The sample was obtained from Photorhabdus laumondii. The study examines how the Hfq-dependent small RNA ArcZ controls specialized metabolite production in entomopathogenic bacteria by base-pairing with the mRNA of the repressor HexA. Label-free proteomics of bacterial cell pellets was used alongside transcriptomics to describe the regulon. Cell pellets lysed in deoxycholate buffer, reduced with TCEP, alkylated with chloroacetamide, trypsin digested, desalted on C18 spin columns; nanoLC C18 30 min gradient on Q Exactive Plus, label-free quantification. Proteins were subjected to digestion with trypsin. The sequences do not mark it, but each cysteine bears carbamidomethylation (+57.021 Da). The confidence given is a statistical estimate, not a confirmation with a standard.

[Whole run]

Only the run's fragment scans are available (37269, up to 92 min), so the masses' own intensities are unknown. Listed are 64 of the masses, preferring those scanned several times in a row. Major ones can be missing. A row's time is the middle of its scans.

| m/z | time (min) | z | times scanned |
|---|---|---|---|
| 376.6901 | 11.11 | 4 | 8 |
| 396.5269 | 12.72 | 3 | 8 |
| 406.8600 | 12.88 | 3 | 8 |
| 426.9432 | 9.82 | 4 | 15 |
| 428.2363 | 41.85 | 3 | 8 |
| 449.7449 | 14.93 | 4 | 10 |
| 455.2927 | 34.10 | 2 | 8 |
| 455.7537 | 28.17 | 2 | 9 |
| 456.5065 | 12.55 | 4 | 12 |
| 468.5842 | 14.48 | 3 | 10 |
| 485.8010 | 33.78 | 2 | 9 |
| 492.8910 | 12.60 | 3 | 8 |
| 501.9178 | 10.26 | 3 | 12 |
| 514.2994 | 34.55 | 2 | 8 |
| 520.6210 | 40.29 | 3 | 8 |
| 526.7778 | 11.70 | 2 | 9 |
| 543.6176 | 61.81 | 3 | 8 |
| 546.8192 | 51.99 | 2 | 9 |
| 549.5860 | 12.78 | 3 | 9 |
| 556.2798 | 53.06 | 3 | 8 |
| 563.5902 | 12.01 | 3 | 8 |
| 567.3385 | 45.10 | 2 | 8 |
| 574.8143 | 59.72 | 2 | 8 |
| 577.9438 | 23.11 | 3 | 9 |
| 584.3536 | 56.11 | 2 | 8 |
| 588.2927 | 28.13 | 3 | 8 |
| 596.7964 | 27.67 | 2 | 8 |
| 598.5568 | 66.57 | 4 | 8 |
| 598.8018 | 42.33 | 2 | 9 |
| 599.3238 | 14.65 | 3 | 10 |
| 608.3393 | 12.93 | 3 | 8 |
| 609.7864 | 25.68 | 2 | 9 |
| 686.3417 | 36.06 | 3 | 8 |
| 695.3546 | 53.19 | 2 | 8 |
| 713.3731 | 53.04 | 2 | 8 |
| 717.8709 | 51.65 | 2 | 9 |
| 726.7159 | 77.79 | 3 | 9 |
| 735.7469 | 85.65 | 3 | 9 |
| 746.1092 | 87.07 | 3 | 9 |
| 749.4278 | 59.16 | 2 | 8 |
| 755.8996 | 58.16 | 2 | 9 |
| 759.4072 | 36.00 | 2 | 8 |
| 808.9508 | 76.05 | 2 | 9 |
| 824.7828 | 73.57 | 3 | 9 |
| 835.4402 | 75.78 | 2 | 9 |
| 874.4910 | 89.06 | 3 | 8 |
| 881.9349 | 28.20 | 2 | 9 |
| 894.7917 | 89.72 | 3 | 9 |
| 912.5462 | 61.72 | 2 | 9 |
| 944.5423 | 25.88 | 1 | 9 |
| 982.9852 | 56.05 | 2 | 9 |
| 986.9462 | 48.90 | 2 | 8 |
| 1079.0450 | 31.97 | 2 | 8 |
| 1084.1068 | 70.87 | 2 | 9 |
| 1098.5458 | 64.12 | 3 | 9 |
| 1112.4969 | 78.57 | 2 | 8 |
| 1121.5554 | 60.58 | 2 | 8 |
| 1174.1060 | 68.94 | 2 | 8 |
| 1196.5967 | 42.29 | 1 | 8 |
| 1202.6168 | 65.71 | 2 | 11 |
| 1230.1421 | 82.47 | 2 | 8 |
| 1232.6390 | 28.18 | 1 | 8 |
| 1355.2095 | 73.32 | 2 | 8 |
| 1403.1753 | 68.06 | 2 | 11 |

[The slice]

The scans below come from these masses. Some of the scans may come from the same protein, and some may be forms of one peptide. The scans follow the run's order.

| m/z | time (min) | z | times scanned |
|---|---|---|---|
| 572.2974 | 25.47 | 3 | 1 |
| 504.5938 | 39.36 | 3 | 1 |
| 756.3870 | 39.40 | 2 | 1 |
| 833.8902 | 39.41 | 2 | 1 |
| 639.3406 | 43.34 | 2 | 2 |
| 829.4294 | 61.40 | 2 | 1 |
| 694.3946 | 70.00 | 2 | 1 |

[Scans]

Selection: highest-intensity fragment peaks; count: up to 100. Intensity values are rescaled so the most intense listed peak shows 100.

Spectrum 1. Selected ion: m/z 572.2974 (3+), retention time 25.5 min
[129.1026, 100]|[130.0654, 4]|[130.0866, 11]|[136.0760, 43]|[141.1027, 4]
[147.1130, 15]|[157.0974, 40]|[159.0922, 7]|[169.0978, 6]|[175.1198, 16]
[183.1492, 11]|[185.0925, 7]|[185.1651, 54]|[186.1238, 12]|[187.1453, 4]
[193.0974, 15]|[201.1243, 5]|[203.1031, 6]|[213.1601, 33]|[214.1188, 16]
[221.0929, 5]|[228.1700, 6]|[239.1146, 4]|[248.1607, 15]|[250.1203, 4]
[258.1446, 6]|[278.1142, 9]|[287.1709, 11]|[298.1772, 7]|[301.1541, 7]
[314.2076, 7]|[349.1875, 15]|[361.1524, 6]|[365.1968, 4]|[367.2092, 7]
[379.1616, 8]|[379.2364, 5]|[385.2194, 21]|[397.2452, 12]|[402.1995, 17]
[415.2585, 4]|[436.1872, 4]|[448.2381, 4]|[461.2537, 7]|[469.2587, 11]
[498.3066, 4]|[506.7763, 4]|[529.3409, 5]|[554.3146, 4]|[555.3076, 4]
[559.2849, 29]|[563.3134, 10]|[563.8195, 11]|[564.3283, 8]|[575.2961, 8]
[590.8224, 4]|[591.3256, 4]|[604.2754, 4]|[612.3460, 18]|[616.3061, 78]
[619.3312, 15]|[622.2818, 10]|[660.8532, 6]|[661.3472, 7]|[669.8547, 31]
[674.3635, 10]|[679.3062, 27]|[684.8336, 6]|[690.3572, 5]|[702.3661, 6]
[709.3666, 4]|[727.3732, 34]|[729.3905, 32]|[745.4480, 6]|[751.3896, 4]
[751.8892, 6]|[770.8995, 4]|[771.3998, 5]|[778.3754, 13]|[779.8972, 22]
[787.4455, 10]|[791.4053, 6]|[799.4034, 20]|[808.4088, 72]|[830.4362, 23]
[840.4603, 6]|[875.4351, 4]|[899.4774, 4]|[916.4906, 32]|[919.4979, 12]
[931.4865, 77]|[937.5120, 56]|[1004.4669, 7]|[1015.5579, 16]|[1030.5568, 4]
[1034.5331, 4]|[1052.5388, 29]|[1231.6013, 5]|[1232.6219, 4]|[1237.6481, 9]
What it could be: none found
Several fragments fit a peptide of similar m/z: IVTTLGPATDR [z=2] - y1 175.1198, b2 213.1601, b3 314.2076, b4 415.2585, y5 559.2849, y6 616.3061, y7 729.3905, y8 830.4362, y9 931.4865, y10 1030.5568

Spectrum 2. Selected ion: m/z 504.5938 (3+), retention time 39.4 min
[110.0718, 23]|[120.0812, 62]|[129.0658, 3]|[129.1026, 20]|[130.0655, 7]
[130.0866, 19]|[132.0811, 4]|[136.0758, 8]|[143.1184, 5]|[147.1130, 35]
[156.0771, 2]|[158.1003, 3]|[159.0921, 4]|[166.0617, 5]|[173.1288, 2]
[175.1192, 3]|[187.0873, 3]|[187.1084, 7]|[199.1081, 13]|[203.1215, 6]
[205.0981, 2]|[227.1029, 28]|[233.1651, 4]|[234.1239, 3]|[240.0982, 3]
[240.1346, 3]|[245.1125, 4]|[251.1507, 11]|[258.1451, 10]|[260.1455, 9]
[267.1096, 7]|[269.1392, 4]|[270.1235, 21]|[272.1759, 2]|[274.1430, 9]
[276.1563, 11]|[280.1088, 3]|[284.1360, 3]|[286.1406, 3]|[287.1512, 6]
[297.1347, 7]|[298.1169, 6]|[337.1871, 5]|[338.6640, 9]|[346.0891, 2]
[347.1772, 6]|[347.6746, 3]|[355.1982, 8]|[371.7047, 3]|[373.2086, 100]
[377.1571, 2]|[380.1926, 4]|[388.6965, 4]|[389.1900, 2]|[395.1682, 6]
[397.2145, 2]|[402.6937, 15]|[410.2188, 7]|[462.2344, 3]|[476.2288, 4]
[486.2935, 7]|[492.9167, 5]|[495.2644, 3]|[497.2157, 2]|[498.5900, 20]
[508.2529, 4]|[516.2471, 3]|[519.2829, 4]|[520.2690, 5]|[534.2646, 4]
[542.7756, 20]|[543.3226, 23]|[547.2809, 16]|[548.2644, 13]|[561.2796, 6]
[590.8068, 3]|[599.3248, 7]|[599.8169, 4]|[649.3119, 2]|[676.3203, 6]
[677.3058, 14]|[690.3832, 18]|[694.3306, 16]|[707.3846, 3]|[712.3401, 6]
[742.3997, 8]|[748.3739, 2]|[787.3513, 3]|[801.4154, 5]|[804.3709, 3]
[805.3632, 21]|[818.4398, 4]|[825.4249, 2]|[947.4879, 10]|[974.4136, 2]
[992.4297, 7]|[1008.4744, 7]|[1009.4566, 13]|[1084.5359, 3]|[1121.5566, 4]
What it could be: {"QWIHEQFGLPEK": 0.99}
Assigned peaks:
- imm. H, 110.0718
- imm. F, 120.0812
- y1-H2O, 129.1026
- y2-NH3(2+), 130.0655
- y1-NH3, 130.0866
- y1, 147.1130
- imm. W, 159.0921
- y3(2+), 187.1084
- int. PE-CO, 199.1081
- int. FG, 205.0981
- int. PE, 227.1029
- int. IH, 251.1507
- y2-H2O, 258.1451
- int. HE, 267.1096
- b4-H2O(2+), 274.1430
- y2, 276.1563
- a2, 287.1512
- b2-H2O, 297.1347
- b2-NH3, 298.1169
- y6-NH3(2+), 337.1871
- b5-H2O(2+), 338.6640
- b5(2+), 347.6746
- y3-H2O, 355.1982
- y3, 373.2086
- int. HEQ-H2O, 377.1571
- int. IHE, 380.1926
- int. HEQ, 395.1682
- int. GLPE, 397.2145
- b6-H2O(2+), 402.6937
- b3-H2O, 410.2188
- b7-H2O(2+), 476.2288
- y4, 486.2935
- precursor-H2O(3+), 498.5900
- int. IHEQ, 508.2529
- y9-NH3(2+), 534.2646
- y9(2+), 542.7756
- y5, 543.3226
- b4-H2O, 547.2809
- b4-NH3, 548.2644
- b9-H2O(2+), 561.2796
- y10-NH3(2+), 590.8068
- y10(2+), 599.3248
- y10(2+) iso1, 599.8169
- b5-H2O, 676.3203
- b5-NH3, 677.3058
- y6, 690.3832
- b5, 694.3306
- y7-NH3, 801.4154
- b6-H2O, 804.3709
- b6-NH3, 805.3632
- y7, 818.4398
- y8, 947.4879
- b8-H2O, 1008.4744
- b8-NH3, 1009.4566
- y9, 1084.5359
- b9-H2O, 1121.5566

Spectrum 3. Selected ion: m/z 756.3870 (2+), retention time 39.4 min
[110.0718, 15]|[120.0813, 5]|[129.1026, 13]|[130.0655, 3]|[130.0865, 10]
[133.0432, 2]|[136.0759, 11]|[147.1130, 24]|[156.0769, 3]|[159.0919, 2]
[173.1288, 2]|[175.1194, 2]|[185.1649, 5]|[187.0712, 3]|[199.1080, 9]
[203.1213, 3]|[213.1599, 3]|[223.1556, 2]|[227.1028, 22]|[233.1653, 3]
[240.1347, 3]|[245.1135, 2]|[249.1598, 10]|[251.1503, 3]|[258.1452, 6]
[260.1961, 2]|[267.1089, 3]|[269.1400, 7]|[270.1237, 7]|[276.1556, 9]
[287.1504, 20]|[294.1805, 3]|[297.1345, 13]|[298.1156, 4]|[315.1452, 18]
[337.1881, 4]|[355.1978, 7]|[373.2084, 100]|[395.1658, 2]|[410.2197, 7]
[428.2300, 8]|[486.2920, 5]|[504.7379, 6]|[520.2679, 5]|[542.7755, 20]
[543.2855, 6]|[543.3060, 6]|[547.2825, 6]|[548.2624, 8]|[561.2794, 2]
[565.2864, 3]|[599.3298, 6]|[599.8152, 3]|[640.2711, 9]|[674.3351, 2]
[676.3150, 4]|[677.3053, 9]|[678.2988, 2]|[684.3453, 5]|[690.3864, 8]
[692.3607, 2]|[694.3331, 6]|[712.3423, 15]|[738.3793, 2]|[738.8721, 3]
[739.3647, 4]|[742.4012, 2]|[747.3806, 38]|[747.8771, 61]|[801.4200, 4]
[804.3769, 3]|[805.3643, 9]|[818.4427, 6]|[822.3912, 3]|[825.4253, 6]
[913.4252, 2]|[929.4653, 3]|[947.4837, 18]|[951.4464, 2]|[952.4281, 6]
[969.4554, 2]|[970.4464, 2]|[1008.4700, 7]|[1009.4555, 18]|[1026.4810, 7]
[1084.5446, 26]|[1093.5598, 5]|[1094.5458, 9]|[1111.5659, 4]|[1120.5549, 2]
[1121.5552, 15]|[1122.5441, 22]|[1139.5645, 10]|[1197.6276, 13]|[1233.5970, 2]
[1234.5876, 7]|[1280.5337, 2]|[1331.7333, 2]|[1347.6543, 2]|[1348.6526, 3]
The same neutral mass as scan 2, in a different charge state and at about the same time. Shared peaks include that scan's y2, y3, y4, y6, y7, y8, y9 and y9(2+).
What it could be: {"QWIHEQFGLPEK": 0.99}
Assigned peaks:
- imm. H, 110.0718
- imm. F, 120.0813
- y1-H2O, 129.1026
- y1-NH3, 130.0865
- y1, 147.1130
- imm. W, 159.0919
- int. PE-CO, 199.1080
- int. IH-CO, 223.1556
- int. PE, 227.1028
- int. IH, 251.1503
- y2-H2O, 258.1452
- int. HE, 267.1089
- y2, 276.1556
- a2, 287.1504
- b2-H2O, 297.1345
- b2-NH3, 298.1156
- b2, 315.1452
- y3-H2O, 355.1978
- y3, 373.2084
- int. HEQ, 395.1658
- b3-H2O, 410.2197
- b3, 428.2300
- y4, 486.2920
- b8-H2O(2+), 504.7379
- y9(2+), 542.7755
- y9(2+) iso1, 543.2855
- b4-H2O, 547.2825
- b4-NH3, 548.2624
- b9-H2O(2+), 561.2794
- b4, 565.2864
- b11-H2O(2+), 674.3351
- b5-H2O, 676.3150
- b5-NH3, 677.3053
- b5-NH3 iso1, 678.2988
- y6, 690.3864
- y11(2+), 692.3607
- b5, 694.3331
- precursor-H2O(2+), 747.3806
- precursor-NH3(2+), 747.8771
- y7-NH3, 801.4200
- b6-H2O, 804.3769
- b6-NH3, 805.3643
- y7, 818.4427
- b6, 822.3912
- y8-H2O, 929.4653
- y8, 947.4837
- b7-H2O, 951.4464
- b7-NH3, 952.4281
- b7, 969.4554
- b7 iso1, 970.4464
- b8-H2O, 1008.4700
- b8-NH3, 1009.4555
- b8, 1026.4810
- y9, 1084.5446
- a9, 1111.5659
- b9-H2O, 1121.5552
- b9-NH3, 1122.5441
- b9, 1139.5645
- y10, 1197.6276
- b11-H2O, 1347.6543
- b11-H2O iso1, 1348.6526

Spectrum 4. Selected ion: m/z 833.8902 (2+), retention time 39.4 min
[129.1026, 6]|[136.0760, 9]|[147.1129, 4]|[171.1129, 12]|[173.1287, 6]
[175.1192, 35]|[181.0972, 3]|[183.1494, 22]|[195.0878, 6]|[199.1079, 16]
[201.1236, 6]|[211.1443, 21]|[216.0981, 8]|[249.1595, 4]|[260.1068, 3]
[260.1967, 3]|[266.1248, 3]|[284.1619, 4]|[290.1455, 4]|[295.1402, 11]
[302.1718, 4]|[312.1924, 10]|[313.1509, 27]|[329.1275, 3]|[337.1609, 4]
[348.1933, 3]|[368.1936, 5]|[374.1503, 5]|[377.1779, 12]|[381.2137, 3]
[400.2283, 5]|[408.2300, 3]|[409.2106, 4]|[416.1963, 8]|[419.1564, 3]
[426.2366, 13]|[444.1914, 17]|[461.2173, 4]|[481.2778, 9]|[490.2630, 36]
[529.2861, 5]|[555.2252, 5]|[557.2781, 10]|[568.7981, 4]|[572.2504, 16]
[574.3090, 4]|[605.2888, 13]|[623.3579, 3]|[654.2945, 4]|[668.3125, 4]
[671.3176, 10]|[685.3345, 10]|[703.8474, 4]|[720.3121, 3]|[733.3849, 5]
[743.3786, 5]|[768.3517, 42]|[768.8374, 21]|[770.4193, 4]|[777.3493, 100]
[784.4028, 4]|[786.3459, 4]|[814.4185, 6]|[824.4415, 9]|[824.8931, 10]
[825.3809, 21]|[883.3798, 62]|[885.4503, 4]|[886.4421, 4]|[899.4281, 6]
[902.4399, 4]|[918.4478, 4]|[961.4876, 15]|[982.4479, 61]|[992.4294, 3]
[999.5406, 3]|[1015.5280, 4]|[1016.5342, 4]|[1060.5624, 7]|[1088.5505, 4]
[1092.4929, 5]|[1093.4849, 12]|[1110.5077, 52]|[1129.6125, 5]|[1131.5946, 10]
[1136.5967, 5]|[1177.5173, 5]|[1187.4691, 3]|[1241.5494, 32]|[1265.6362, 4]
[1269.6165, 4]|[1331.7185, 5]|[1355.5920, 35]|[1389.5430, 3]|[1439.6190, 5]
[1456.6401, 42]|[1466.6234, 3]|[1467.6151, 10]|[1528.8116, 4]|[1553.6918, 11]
What it could be: {"IPTNMQVDYDLSDR": 0.99}
Assigned peaks:
- imm. Y, 136.0760
- int. PT-CO, 171.1129
- y1, 175.1192
- int. PT-H2O, 181.0972
- a2, 183.1494
- int. PT, 199.1079
- b2, 211.1443
- int. TN, 216.0981
- int. MQ, 260.1068
- y2, 290.1455
- int. PTN-H2O, 295.1402
- b3, 312.1924
- int. PTN, 313.1509
- int. NMQ, 374.1503
- y3, 377.1779
- b4-NH3, 409.2106
- b4, 426.2366
- int. PTNM, 444.1914
- y4, 490.2630
- a5, 529.2861
- b5, 557.2781
- int. PTNMQ, 572.2504
- y5, 605.2888
- b6-NH3, 668.3125
- int. PTNMQV, 671.3176
- b6, 685.3345
- y12-NH3(2+), 720.3121
- y6, 768.3517
- y13-NH3(2+), 768.8374
- y13(2+), 777.3493
- b7, 784.4028
- precursor-H2O(2+), 824.8931
- precursor-NH3(2+), 825.3809
- y7, 883.3798
- b8, 899.4281
- y8, 982.4479
- y9-H2O, 1092.4929
- y9-NH3, 1093.4849
- y9, 1110.5077
- b10, 1177.5173
- y10, 1241.5494
- y11, 1355.5920
- y12-NH3, 1439.6190
- y12, 1456.6401
- y13, 1553.6918
Another precursor seems to contribute: SLTVEHIDFPEHLK [z=2] - y1 147.1129, b2 201.1236, y2 260.1967, b3 302.1718, y5 623.3579, y6 770.4193, y7 885.4503

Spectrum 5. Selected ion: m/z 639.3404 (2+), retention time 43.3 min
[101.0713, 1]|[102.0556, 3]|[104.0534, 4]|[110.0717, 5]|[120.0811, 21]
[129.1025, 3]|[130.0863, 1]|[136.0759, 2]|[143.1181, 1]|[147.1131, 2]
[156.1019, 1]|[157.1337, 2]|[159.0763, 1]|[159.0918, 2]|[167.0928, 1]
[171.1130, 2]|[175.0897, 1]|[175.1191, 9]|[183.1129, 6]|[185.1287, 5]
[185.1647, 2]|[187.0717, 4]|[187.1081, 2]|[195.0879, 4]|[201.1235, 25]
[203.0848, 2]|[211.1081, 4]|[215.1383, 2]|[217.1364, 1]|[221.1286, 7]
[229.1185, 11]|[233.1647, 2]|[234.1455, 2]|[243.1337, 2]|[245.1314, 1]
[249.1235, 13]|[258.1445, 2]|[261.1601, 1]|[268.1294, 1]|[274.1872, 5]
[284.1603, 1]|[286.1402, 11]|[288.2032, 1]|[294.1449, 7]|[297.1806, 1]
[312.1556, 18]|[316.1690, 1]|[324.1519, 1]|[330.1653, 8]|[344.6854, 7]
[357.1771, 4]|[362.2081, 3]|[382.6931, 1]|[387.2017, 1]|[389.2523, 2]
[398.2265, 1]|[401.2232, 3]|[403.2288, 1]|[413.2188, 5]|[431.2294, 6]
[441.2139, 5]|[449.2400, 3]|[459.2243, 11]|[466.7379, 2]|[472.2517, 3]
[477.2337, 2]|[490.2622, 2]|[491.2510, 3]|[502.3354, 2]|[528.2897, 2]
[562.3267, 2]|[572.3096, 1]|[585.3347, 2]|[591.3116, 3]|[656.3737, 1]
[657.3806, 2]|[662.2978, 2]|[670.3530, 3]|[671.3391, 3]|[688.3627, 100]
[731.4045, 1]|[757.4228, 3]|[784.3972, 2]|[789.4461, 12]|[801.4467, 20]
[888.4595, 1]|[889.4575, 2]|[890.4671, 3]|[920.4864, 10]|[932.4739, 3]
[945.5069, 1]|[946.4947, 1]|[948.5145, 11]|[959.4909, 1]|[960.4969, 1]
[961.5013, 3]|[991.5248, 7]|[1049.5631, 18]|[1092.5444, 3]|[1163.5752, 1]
What it could be: {"EVTFLPTSEVR": 0.99}
Assigned peaks:
- a1, 102.0556
- imm. F, 120.0811
- y1, 175.1191
- a2, 201.1235
- b2-H2O, 211.1081
- int. TF-CO, 221.1286
- b2, 229.1185
- int. FL-CO, 233.1647
- int. TF, 249.1235
- int. FL, 261.1601
- y2, 274.1872
- b3-H2O, 312.1556
- b3, 330.1653
- y6(2+), 344.6854
- int. TFL, 362.2081
- y7(2+), 401.2232
- y3, 403.2288
- a4, 449.2400
- b4-H2O, 459.2243
- y4-H2O, 472.2517
- b4, 477.2337
- y4, 490.2622
- b5-H2O, 572.3096
- y5, 591.3116
- y6-H2O, 670.3530
- y6-NH3, 671.3391
- y6, 688.3627
- y7, 801.4467
- y8, 948.5145
- y9, 1049.5631
Another precursor seems to contribute: ADVAMTGEITLR [z=2] - b2 187.0717, b3 286.1402, y2 288.2032, b4 357.1771, y3 389.2523, y4 502.3354, y7 789.4461, y8 920.4864, y9 991.5248

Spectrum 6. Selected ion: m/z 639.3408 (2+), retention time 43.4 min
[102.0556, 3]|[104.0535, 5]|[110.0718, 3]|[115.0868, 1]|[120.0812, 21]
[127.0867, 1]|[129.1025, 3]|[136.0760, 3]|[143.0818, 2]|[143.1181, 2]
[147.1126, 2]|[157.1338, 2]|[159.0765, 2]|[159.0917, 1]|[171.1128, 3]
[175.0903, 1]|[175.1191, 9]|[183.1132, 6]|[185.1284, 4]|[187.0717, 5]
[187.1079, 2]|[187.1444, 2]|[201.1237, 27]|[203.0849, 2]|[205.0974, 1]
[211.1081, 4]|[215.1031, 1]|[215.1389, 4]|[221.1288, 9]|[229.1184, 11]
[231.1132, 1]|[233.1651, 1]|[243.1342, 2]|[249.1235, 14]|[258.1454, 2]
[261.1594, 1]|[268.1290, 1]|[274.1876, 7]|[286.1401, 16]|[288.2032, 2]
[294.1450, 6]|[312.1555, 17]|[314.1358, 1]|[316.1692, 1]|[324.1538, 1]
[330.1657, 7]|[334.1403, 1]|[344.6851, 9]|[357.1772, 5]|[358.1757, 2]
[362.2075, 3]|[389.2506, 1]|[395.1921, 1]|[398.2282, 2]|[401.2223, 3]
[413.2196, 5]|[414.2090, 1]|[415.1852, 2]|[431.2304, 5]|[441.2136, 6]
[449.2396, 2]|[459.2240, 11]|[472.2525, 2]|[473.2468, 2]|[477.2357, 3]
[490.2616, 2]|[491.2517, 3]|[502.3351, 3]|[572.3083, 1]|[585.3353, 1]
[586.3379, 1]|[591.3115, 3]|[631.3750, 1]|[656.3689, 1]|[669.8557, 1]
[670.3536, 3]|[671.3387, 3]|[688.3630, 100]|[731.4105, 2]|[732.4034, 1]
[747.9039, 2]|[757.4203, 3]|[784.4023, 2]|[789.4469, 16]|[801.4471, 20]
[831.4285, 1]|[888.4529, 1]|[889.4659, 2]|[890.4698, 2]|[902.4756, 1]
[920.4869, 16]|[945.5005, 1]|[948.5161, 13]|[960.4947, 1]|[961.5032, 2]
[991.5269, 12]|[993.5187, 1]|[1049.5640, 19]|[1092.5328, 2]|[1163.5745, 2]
Same precursor as scan 5 and at about the same time. Shared peaks include that scan's y2, y4, y5, y6, y6(2+), y7, y8 and y9.
What it could be: {"EVTFLPTSEVR": 0.99}
Assigned peaks:
- a1, 102.0556
- imm. F, 120.0812
- y1, 175.1191
- a2, 201.1237
- b2-H2O, 211.1081
- int. TF-CO, 221.1288
- b2, 229.1184
- int. TF-H2O, 231.1132
- int. FL-CO, 233.1651
- int. TF, 249.1235
- int. FL, 261.1594
- y2, 274.1876
- b3-H2O, 312.1555
- b3, 330.1657
- y6(2+), 344.6851
- int. TFL, 362.2075
- int. PTSE, 415.1852
- a4, 449.2396
- b4-H2O, 459.2240
- y4-H2O, 472.2525
- b4, 477.2357
- y4, 490.2616
- b5-H2O, 572.3083
- y5, 591.3115
- y6-H2O, 670.3536
- y6-NH3, 671.3387
- y6, 688.3630
- y7, 801.4471
- y8, 948.5161
- y9, 1049.5640
Another precursor seems to contribute: ADVAMTGEITLR [z=2] - b2 187.0717, b3 286.1401, y2 288.2032, b4 357.1772, y3 389.2506, y4 502.3351, y5 631.3750, y7 789.4469, y8 920.4869, y9 991.5269

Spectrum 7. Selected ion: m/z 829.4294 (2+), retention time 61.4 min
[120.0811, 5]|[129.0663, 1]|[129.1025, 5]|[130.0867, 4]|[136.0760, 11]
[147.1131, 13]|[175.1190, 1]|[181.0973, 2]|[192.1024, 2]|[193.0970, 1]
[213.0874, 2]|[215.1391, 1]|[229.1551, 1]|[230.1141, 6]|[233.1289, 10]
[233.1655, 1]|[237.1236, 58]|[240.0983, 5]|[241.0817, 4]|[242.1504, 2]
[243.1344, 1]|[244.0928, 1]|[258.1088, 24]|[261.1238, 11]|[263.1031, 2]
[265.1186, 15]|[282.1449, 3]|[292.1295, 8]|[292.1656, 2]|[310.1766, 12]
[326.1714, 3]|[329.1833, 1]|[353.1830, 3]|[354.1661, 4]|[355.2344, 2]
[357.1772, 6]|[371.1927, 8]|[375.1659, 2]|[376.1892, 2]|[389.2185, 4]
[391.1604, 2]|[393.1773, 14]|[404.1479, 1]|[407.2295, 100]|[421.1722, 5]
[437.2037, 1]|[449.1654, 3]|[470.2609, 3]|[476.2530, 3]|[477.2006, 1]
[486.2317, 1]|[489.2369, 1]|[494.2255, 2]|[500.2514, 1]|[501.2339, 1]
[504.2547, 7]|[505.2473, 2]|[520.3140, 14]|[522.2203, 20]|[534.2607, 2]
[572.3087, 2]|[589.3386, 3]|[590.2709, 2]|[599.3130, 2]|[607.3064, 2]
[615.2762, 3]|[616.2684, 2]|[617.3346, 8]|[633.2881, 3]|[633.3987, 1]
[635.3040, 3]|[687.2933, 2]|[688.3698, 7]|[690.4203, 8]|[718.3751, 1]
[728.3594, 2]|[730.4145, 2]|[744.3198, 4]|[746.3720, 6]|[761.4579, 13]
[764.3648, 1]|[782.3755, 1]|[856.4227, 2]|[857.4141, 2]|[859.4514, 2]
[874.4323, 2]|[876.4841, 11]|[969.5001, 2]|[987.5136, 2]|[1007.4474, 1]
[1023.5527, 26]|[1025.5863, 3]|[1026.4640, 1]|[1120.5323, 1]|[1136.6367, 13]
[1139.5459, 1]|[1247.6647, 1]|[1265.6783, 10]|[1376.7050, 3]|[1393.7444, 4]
What it could be: {"TYQEIFDAGLIPYK": 0.99}
Assigned peaks:
- imm. F, 120.0811
- int. AG, 129.0663
- y1-H2O, 129.1025
- y1-NH3, 130.0867
- imm. Y, 136.0760
- y1, 147.1131
- int. EI-CO, 215.1391
- int. QE-CO, 230.1141
- int. PY-CO, 233.1289
- a2, 237.1236
- int. QE-H2O, 240.0983
- int. AGL, 242.1504
- int. EI, 243.1344
- int. DAG, 244.0928
- int. QE, 258.1088
- int. PY, 261.1238
- int. FD, 263.1031
- b2, 265.1186
- int. YQ, 292.1295
- y2-H2O, 292.1656
- y2, 310.1766
- int. QEI-H2O, 353.1830
- int. AGLI, 355.2344
- int. DAGL, 357.1772
- int. QEI, 371.1927
- b3-H2O, 375.1659
- int. IFD, 376.1892
- y3-H2O, 389.2185
- int. FDAG, 391.1604
- b3, 393.1773
- y3, 407.2295
- int. YQE, 421.1722
- a4, 494.2255
- y4, 520.3140
- b4, 522.2203
- int. YQEI, 534.2607
- a5, 607.3064
- y5, 633.3987
- b5, 635.3040
- y12-H2O(2+), 688.3698
- y6, 690.4203
- y7, 761.4579
- b6-H2O, 764.3648
- b6, 782.3755
- y8-NH3, 859.4514
- y8, 876.4841
- b9-H2O, 1007.4474
- y9, 1023.5527
- b10-H2O, 1120.5323
- y10, 1136.6367
- y11-H2O, 1247.6647
- y11, 1265.6783
- y12-NH3, 1376.7050
- y12, 1393.7444

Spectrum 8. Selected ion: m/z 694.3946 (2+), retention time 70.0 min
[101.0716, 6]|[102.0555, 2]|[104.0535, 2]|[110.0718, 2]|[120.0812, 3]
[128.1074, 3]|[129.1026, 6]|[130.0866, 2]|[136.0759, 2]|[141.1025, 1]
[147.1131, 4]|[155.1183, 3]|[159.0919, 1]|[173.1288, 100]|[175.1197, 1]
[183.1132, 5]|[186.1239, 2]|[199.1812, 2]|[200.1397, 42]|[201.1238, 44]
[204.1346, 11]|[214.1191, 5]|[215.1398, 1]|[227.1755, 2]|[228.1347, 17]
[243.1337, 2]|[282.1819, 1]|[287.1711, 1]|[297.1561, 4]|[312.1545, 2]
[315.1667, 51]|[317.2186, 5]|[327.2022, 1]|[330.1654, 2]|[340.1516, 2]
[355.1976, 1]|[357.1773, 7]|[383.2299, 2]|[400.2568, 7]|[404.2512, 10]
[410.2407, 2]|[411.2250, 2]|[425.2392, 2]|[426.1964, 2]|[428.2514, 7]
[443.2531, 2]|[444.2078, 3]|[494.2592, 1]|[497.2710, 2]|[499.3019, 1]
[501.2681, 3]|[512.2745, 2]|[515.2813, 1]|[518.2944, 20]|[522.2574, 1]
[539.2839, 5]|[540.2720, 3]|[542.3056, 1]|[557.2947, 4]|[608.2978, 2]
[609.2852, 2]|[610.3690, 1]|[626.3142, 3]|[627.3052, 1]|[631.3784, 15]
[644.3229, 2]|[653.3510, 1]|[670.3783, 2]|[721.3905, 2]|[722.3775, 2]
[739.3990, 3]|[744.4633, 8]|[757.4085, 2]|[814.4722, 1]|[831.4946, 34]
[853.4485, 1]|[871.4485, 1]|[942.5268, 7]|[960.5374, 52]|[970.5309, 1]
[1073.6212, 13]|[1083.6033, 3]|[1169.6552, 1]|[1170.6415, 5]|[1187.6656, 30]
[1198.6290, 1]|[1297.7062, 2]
What it could be: {"TVNIESLINSLGK": 0.99}
Assigned peaks:
- imm. E, 102.0555
- y1-H2O, 129.1026
- y1-NH3, 130.0866
- y1, 147.1131
- a2, 173.1288
- b2-H2O, 183.1132
- y2-H2O, 186.1239
- int. LI-CO, 199.1812
- int. NI-CO, 200.1397
- b2, 201.1238
- y2, 204.1346
- int. VN, 214.1191
- int. IE-CO, 215.1398
- int. LI, 227.1755
- int. NI, 228.1347
- int. IE, 243.1337
- a3, 287.1711
- b3-H2O, 297.1561
- int. IES-H2O, 312.1545
- b3, 315.1667
- y3, 317.2186
- int. VNI, 327.2022
- int. IES, 330.1654
- int. NIE, 357.1773
- a4, 400.2568
- y4, 404.2512
- b4-H2O, 410.2407
- b4-NH3, 411.2250
- b4, 428.2514
- int. IESL, 443.2531
- int. NIES, 444.2078
- y5-NH3, 501.2681
- y5, 518.2944
- b5-H2O, 539.2839
- b5-NH3, 540.2720
- b5, 557.2947
- b6-H2O, 626.3142
- b6-NH3, 627.3052
- y6, 631.3784
- b6, 644.3229
- b7-H2O, 739.3990
- y7, 744.4633
- b7, 757.4085
- y8-NH3, 814.4722
- y8, 831.4946
- y9-H2O, 942.5268
- y9, 960.5374
- y10, 1073.6212
- y11-H2O, 1169.6552
- y11-NH3, 1170.6415
- y11, 1187.6656

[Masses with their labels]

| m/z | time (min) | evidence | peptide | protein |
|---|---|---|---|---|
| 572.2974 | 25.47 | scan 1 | unknown | - |
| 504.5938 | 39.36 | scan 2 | QWIHEQFGLPEK | Pyocin immunity protein (A0A6L9JR32) |
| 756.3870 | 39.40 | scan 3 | QWIHEQFGLPEK | Pyocin immunity protein (A0A6L9JR32) |
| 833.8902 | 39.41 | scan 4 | IPTNMQVDYDLSDR | Pyocin immunity protein (A0A6L9JR32) |
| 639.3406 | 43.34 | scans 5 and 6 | EVTFLPTSEVR | Pyocin immunity protein (A0A6L9JR32) |
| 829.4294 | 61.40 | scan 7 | TYQEIFDAGLIPYK | Pyocin immunity protein (A0A6L9JR32) |
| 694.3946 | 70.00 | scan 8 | TVNIESLINSLGK | Pyocin immunity protein (A0A6L9JR32) |

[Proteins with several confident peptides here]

- Scans 2, 3, 4, 5, 6, 7 and 8: 5 peptides of Pyocin immunity protein (GPY51_15740, A0A6L9JR32). These scans cover residues 2-28, 92-103, 128-141 and 144-154 of its 156 residues.